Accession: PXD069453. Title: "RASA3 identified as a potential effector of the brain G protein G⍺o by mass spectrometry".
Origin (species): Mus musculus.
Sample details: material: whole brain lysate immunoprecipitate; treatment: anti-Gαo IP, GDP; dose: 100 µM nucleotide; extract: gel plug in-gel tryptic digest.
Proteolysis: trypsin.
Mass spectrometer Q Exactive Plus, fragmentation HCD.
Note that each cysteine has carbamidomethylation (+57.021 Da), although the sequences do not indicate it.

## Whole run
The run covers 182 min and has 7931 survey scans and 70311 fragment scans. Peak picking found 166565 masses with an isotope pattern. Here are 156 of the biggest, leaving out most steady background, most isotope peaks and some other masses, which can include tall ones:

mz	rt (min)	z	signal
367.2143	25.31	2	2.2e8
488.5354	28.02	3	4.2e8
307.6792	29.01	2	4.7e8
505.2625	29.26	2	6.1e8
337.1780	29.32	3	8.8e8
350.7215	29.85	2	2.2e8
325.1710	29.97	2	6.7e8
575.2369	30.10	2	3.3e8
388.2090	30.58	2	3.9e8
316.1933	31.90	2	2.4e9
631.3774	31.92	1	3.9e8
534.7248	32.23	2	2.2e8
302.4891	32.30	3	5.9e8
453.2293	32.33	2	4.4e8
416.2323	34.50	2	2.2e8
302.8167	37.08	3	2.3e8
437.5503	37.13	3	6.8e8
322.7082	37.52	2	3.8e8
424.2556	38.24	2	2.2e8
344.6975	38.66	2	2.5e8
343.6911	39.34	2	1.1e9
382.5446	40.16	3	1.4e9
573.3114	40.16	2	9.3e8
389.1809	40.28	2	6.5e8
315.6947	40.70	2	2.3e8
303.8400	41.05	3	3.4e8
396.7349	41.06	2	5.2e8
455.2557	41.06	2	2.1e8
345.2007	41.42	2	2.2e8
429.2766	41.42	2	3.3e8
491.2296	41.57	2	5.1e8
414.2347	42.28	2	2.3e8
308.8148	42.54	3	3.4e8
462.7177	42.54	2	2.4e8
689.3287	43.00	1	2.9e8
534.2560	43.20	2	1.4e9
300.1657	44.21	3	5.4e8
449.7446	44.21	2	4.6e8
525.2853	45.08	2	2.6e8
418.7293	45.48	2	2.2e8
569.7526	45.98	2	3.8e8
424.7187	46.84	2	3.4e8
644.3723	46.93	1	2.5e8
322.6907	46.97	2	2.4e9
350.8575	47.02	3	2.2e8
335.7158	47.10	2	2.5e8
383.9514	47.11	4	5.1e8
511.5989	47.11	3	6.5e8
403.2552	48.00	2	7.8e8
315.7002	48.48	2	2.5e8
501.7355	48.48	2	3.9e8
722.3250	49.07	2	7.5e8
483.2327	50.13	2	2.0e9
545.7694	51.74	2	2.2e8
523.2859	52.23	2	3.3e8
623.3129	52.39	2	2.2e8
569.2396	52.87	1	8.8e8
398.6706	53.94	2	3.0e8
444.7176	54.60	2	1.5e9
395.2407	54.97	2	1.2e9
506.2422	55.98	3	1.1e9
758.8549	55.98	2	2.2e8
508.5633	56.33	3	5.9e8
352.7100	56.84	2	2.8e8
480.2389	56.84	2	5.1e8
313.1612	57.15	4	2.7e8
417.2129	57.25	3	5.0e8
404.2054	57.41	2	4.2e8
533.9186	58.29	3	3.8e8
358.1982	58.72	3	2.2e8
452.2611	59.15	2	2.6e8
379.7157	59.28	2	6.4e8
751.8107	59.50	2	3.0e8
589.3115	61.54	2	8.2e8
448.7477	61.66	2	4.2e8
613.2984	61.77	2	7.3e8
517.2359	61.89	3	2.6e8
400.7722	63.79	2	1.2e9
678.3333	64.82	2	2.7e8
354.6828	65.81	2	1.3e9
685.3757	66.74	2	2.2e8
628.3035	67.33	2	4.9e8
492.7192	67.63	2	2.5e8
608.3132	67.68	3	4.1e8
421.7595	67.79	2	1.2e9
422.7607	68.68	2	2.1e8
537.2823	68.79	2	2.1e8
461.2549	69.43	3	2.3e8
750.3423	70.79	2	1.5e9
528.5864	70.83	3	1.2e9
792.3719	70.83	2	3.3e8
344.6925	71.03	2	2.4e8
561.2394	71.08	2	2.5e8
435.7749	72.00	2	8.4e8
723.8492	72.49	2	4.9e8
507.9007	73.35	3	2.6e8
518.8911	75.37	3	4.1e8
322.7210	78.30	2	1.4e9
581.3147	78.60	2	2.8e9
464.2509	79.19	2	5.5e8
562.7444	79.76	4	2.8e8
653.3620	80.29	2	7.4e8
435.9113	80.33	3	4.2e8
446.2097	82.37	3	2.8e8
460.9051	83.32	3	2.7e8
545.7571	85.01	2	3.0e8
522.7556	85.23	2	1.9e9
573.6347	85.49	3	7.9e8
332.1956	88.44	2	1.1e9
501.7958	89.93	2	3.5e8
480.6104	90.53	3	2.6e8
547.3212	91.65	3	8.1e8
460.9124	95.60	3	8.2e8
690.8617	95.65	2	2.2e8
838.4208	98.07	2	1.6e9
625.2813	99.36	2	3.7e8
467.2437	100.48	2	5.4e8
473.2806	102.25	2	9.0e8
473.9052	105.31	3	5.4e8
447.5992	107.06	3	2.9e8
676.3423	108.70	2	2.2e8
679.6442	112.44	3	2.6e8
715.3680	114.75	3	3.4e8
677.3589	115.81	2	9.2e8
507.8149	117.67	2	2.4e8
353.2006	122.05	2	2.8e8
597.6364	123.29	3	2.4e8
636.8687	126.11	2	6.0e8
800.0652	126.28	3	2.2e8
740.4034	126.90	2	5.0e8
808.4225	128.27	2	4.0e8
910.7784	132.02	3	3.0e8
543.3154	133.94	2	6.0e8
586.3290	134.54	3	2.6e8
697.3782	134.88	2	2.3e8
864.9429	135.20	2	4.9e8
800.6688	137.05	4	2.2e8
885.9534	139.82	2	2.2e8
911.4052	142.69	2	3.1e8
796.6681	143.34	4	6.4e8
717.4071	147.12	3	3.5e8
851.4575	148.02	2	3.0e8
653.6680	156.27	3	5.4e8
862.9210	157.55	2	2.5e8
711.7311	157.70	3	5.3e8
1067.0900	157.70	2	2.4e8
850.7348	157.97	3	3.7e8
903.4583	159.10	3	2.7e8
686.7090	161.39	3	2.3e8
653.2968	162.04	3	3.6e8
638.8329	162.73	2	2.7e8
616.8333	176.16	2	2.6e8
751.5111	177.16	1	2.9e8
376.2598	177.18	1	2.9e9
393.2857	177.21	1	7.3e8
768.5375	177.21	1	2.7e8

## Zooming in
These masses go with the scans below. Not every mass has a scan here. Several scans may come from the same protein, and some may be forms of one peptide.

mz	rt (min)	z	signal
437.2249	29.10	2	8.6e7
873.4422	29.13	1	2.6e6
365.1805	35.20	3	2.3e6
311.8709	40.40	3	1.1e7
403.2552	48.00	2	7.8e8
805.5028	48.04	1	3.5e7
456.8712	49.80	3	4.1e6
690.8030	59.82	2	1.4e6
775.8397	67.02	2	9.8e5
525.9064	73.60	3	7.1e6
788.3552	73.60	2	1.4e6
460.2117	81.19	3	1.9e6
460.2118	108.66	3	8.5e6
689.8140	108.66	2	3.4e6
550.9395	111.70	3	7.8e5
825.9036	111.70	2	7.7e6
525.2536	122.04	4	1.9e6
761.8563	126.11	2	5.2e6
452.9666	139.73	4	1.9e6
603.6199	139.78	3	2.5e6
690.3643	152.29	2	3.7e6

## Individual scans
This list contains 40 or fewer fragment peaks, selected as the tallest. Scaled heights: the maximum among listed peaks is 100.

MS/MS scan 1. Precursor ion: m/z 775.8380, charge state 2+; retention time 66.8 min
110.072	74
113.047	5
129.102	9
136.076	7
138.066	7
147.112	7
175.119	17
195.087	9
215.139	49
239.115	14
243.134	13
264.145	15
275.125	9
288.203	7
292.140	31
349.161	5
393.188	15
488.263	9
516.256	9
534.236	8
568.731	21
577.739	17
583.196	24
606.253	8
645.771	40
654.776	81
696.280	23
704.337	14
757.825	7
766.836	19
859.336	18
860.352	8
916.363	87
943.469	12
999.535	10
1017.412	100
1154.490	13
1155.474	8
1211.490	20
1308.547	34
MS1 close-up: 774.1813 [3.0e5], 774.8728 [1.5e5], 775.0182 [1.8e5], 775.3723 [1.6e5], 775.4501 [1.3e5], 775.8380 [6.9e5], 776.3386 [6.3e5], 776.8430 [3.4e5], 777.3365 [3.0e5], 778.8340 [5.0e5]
Interpretation: none found

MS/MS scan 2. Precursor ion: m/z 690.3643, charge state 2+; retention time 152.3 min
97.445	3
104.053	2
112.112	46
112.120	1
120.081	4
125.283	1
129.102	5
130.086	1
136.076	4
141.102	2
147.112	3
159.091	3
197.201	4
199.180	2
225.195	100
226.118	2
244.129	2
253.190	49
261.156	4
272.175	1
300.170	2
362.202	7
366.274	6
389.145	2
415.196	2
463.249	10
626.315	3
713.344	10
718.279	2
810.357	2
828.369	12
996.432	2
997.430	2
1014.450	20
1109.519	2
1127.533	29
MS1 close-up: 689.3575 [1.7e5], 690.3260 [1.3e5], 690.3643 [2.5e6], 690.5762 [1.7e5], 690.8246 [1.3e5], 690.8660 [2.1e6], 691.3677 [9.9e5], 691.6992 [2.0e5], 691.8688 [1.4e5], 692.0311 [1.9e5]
Interpretation: [Delta:H(2)C(2)]-LIIWDSYTTNK (0.80)
Peak labels: 147.112 y1; 261.156 y2; 362.202 y3; 463.249 y4; 626.315 y5; 713.344 y6; 828.369 y7; 1014.450 y8; 1127.533 y9; 253.190 b2; 366.274 b3; 129.102 y1-H2O; 130.086 y1-NH3; 244.129 y2-NH3; 810.357 y7-H2O; 996.432 y8-H2O; 997.430 y8-NH3; 1109.519 y9-H2O; 112.112 a1; 225.195 a2; 272.175 int. IW-CO; 300.170 int. IW; 389.145 int. WDS; 415.196 int. IWD; 136.076 immonium Y; 159.091 immonium W

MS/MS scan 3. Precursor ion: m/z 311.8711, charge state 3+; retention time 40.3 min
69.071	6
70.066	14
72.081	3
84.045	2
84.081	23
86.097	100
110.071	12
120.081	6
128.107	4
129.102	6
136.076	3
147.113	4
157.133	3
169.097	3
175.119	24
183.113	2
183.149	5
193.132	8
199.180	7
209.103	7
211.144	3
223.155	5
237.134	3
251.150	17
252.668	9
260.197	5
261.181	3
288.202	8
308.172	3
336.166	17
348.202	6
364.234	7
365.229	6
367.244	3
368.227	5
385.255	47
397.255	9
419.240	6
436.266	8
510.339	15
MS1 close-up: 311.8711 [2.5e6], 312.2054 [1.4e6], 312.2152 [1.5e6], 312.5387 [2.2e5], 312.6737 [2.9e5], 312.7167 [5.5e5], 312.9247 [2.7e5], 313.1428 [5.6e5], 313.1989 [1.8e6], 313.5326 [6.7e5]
Interpretation: KVHAIPLR (0.99)
Peak labels: 175.119 y1; 288.202 y2; 385.255 y3; 193.132 y3++; 365.229 b3; 436.266 b4; 367.244 y3-H2O; 368.227 y3-NH3; 211.144 b2-NH3; 348.202 b3-NH3; 419.240 b4-NH3; 209.103 int. HA; 237.134 int. VH; 308.172 int. VHA; 70.066 immonium P; 72.081 immonium V; 84.081 immonium K-NH3; 86.097 immonium L/I; 110.071 immonium H

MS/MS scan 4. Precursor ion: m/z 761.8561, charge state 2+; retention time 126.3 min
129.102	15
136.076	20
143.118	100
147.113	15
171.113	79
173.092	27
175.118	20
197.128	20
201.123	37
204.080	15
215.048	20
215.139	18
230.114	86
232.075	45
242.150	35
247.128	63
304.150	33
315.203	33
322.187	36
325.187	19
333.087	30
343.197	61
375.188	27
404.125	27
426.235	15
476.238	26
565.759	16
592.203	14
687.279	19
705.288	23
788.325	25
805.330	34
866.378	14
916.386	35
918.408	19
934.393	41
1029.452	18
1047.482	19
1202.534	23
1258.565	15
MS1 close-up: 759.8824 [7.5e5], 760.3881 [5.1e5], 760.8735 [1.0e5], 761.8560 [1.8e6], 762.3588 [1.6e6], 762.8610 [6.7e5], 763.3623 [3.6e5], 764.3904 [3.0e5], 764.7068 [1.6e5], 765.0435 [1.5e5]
Interpretation: ACGDSTLTQITAGLD (0.99)
Peak labels: 247.128 y2; 304.150 y3; 375.188 y4; 476.238 y5; 232.075 b2; 404.125 b4; 592.203 b6; 705.288 b7; 934.393 b9; 1047.482 b10; 687.279 b7-H2O; 788.325 b8-H2O; 916.386 b9-H2O; 1202.534 b12-NH3; 1258.565 b13-H2O; 204.080 a2; 230.114 int. TAG; 242.150 int. AGL; 325.187 int. LTQ-H2O; 333.087 int. CGD; 343.197 int. LTQ

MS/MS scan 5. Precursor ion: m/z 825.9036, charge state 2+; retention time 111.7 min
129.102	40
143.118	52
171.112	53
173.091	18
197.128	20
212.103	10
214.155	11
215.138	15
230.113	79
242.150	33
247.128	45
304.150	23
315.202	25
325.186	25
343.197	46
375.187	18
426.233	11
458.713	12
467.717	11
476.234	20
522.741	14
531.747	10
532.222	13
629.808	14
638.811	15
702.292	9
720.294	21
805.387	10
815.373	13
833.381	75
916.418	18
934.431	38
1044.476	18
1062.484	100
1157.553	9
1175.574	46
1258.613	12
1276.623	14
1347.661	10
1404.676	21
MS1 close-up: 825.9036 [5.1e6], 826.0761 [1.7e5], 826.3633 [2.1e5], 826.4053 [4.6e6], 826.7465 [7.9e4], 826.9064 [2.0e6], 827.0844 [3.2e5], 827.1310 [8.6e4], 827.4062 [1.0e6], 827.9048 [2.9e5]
Against scan 4, this peptide measures about 128.10 Da heavier. The peaks in common include scan 4's y2, y3, y4 and y5. Shifted by that mass: that scan's b4 to 532.222 (b5 here), b6 to 720.294 (b7 here), b7 to 833.381 (b8 here), b9 to 1062.484 (b10 here), b10 to 1175.574 (b11 here).
Interpretation: KACGDSTLTQITAGLD (0.99)
Peak labels: 247.128 y2; 304.150 y3; 375.187 y4; 476.234 y5; 532.222 b5; 720.294 b7; 833.381 b8; 934.431 b9; 467.717 b9++; 1062.484 b10; 531.747 b10++; 1175.574 b11; 1276.623 b12; 638.811 b12++; 1347.661 b13; 1404.676 b14; 702.292 b7-H2O; 815.373 b8-H2O; 916.418 b9-H2O; 458.713 b9-H2O++; 1044.476 b10-H2O; 522.741 b10-H2O++; 1157.553 b11-H2O; 1258.613 b12-H2O; 629.808 b12-H2O++; 805.387 a8; 143.118 int. GL-CO; 171.112 int. GL; 173.091 int. TA; 197.128 int. TL-H2O; 212.103 int. TQ-H2O; 214.155 int. QI-CO; 215.138 int. TL; 230.113 int. TQ; 242.150 int. QI; 325.186 int. LTQ-H2O; 343.197 int. LTQ

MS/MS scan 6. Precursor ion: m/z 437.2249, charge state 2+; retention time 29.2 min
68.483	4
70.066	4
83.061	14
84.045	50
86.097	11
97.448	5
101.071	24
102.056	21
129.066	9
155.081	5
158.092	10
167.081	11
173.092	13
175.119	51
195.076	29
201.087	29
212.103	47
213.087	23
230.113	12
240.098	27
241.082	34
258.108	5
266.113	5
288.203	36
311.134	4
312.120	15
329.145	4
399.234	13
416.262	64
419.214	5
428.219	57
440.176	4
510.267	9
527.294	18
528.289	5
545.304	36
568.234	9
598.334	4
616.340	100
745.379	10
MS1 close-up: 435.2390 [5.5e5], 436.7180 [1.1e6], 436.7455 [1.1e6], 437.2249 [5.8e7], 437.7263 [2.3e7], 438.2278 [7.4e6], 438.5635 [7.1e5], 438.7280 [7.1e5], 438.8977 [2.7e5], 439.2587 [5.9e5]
Interpretation: QEAEQLR (0.99)
Peak labels: 175.119 y1; 288.203 y2; 416.262 y3; 545.304 y4; 616.340 y5; 745.379 y6; 258.108 b2; 329.145 b3; 158.092 y1-NH3; 399.234 y3-NH3; 527.294 y4-H2O; 598.334 y5-H2O; 240.098 b2-H2O; 241.082 b2-NH3; 311.134 b3-H2O; 312.120 b3-NH3; 440.176 b4-H2O; 568.234 b5-H2O; 101.071 a1; 230.113 a2; 428.219 precursor-H2O++; 173.092 int. EA-CO; 201.087 int. EA; 84.045 immonium E-H2O; 86.097 immonium L/I; 102.056 immonium E

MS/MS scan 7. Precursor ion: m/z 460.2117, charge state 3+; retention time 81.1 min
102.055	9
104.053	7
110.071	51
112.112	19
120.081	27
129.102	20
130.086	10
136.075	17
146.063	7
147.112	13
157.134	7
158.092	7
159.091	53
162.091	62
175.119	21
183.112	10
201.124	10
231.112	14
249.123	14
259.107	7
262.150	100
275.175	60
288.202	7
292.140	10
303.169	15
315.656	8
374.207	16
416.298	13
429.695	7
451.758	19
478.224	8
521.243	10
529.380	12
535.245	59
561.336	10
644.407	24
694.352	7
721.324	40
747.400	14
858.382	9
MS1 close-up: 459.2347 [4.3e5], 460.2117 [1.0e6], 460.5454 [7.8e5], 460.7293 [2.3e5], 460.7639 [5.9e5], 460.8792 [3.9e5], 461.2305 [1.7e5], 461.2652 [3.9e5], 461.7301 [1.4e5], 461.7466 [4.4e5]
Interpretation: [Delta:H(2)C(2)]-IYAM[Oxidation]HWGTDSR (0.90)
Peak labels: 175.119 y1; 262.150 y2; 478.224 y4; 535.245 y5; 721.324 y6; 858.382 y7; 429.695 y7++; 303.169 b2; 374.207 b3; 521.243 b4; 158.092 y1-NH3; 112.112 a1; 275.175 a2; 104.053 immonium M; 110.071 immonium H; 136.075 immonium Y; 159.091 immonium W

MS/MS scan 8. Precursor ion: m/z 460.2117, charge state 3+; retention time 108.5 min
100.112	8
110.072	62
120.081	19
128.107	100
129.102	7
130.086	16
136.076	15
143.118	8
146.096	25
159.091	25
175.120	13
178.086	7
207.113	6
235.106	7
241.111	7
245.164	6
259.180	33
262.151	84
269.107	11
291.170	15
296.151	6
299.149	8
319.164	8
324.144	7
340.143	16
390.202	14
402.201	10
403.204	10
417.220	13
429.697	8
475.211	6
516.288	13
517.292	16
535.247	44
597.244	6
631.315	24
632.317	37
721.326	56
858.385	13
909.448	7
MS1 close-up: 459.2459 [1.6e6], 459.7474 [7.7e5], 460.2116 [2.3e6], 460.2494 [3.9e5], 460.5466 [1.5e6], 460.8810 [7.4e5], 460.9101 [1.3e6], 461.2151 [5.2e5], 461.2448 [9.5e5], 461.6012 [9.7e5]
Same precursor as scan 7, but 27 min later. A modification may sit on another residue here, which would move the fragments between the two sites. Recurring here: scan 7's y1, y2, y5, y6, y7 and y7++.
Interpretation: [Acetyl]-IYAMHWGTDSR (0.85)
Peak labels: 175.120 y1; 262.151 y2; 535.247 y5; 721.326 y6; 858.385 y7; 429.697 y7++; 319.164 b2; 390.202 b3; 128.107 a1; 291.170 a2; 207.113 int. YA-CO; 235.106 int. YA; 241.111 int. MH-CO; 269.107 int. MH; 296.151 int. HW-CO; 324.144 int. HW; 340.143 int. AMH; 110.072 immonium H; 136.076 immonium Y; 159.091 immonium W

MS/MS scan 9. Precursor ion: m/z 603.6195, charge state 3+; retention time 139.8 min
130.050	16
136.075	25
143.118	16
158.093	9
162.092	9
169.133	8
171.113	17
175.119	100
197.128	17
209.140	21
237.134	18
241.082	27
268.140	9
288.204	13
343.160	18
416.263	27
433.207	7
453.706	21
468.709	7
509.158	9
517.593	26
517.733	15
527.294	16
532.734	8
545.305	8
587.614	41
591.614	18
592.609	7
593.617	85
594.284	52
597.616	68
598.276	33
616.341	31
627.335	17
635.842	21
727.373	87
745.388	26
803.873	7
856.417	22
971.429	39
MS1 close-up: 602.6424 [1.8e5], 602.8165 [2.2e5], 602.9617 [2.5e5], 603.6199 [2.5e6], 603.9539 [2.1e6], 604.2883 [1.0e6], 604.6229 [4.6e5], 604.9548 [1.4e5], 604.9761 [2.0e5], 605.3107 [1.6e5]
Against scan 6, the neutral mass is about 935.40 Da heavier. Shared peaks include that scan's y1, y2, y3, y4, y5 and y6.
Interpretation: S[Phospho]ELEQLRQEAEQLR (0.95)
Peak labels: 175.119 y1; 288.204 y2; 416.263 y3; 545.305 y4; 616.341 y5; 745.388 y6; 635.842 y10++; 468.709 b7++; 532.734 b8++; 158.093 y1-NH3; 527.294 y4-H2O; 727.373 y6-H2O; 856.417 y7-NH3; 627.335 y10-NH3++; 597.616 precursor-H2O+++

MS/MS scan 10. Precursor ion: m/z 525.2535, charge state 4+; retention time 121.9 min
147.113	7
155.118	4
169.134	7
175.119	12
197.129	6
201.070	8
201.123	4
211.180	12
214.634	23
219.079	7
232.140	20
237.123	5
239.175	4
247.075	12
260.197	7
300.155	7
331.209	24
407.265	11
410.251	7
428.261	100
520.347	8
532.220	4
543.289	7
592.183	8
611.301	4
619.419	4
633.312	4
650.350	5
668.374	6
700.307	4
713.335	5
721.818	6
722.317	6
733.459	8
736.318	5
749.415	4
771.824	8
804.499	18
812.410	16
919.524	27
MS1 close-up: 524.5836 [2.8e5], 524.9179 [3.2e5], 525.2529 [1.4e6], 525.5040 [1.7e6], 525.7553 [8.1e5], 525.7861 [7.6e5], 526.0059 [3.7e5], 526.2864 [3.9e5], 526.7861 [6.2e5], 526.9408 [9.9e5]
Interpretation: not identified

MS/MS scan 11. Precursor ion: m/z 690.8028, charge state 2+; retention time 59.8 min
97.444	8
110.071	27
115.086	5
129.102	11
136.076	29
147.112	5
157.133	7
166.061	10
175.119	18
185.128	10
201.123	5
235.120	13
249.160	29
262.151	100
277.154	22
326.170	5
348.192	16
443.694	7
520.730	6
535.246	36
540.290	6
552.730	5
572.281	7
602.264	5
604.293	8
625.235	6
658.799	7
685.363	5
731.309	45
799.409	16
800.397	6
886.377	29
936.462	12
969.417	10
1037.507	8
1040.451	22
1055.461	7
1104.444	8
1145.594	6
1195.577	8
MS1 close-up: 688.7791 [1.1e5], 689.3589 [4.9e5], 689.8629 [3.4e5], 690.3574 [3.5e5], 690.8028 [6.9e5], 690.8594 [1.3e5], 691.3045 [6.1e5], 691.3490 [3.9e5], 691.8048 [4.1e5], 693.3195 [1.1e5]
Interpretation: none found

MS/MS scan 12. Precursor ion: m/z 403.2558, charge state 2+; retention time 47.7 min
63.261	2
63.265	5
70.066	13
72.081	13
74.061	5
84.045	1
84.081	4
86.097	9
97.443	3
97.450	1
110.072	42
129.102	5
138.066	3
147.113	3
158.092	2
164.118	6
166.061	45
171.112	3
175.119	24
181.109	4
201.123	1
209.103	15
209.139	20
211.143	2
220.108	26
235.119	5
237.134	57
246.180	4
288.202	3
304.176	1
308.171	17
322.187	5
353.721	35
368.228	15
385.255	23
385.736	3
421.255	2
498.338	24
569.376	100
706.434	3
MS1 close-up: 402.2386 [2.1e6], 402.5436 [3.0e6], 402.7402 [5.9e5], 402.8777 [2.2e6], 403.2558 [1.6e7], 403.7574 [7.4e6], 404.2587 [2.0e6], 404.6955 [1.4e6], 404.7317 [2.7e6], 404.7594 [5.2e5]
Against scan 3, the neutral mass is about 128.09 Da lighter. The peaks in common include scan 3's y1, y2 and y3. Moved by the same mass: scan 3's b3 to 237.134 (b2 here), b4 to 308.171 (b3 here).
Interpretation: VHAIPLR (0.99)
Peak labels: 175.119 y1; 288.202 y2; 385.255 y3; 498.338 y4; 569.376 y5; 706.434 y6; 353.721 y6++; 237.134 b2; 308.171 b3; 421.255 b4; 158.092 y1-NH3; 368.228 y3-NH3; 209.139 a2; 181.109 int. HA-CO; 209.103 int. HA; 211.143 int. IP; 322.187 int. HAI; 70.066 immonium P; 72.081 immonium V; 86.097 immonium L/I; 110.072 immonium H

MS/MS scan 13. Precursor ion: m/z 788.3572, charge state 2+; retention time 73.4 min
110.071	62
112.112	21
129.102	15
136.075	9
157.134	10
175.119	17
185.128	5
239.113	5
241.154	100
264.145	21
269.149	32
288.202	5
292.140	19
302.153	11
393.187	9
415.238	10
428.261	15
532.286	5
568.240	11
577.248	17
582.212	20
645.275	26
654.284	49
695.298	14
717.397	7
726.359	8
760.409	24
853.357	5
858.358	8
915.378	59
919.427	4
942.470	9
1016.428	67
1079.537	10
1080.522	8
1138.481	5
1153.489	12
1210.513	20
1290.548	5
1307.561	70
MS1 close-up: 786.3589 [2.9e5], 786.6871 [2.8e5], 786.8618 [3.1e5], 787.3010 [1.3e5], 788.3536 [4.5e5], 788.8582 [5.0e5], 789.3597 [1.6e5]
Interpretation: [Delta:H(2)C(2)]-ELPGHTGYLSCCR (0.85)
Peak labels: 175.119 y1; 582.212 y4; 695.298 y5; 858.358 y6; 915.378 y7; 1016.428 y8; 1153.489 y9; 577.248 y9++; 1210.513 y10; 1307.561 y11; 654.284 y11++; 269.149 b2; 568.240 y9-H2O++; 645.275 y11-H2O++; 241.154 a2; 239.113 int. HT; 292.140 int. PGH; 393.187 int. PGHT; 110.071 immonium H; 136.075 immonium Y

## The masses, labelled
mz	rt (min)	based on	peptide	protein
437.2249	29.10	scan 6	QEAEQLR	Gnb2 (or a close relative)
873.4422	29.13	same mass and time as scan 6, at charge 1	QEAEQLR	Gnb2 (or a close relative)
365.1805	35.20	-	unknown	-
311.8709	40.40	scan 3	KVHAIPLR	Gnb2 (or a close relative)
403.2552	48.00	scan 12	VHAIPLR	Gnb2 (or a close relative)
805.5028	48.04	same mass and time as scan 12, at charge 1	VHAIPLR	Gnb2 (or a close relative)
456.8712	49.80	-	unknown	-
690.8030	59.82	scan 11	unknown	-
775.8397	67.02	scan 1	unknown	-
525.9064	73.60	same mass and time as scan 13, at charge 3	[Delta:H(2)C(2)]-ELPGHTGYLSCCR	Gnb2 (or a close relative)
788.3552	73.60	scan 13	[Delta:H(2)C(2)]-ELPGHTGYLSCCR	Gnb2 (or a close relative)
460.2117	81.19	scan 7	[Delta:H(2)C(2)]-IYAM[Oxidation]HWGTDSR	Gnb2 (or a close relative)
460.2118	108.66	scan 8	[Acetyl]-IYAMHWGTDSR	Gnb2 (or a close relative)
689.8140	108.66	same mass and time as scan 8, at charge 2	[Acetyl]-IYAMHWGTDSR	Gnb2 (or a close relative)
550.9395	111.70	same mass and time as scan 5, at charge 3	KACGDSTLTQITAGLD	Gnb2
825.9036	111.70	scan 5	KACGDSTLTQITAGLD	Gnb2
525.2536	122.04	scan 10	unknown	-
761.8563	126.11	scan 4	ACGDSTLTQITAGLD	Gnb2
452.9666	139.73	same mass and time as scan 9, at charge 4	S[Phospho]ELEQLRQEAEQLR	Gnb2 (or a close relative)
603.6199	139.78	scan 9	S[Phospho]ELEQLRQEAEQLR	Gnb2 (or a close relative)
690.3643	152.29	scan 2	[Delta:H(2)C(2)]-LIIWDSYTTNK (uncertain)	Gnb2 (or a close relative), if the peptide is right

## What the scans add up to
- Scans 3, 4, 5, 6, 7, 8, 9, 12 and 13: 8 peptides of Guanine nucleotide-binding protein G(I)/G(S)/G(T) subunit beta-2 (Gnb2, P62880). These scans cover residues 2-15, 23-38, 58-68, 89-96 and 138-150 of its 340 residues. 6 of the peptides could also come from a close relative. Scan 2 may belong here too.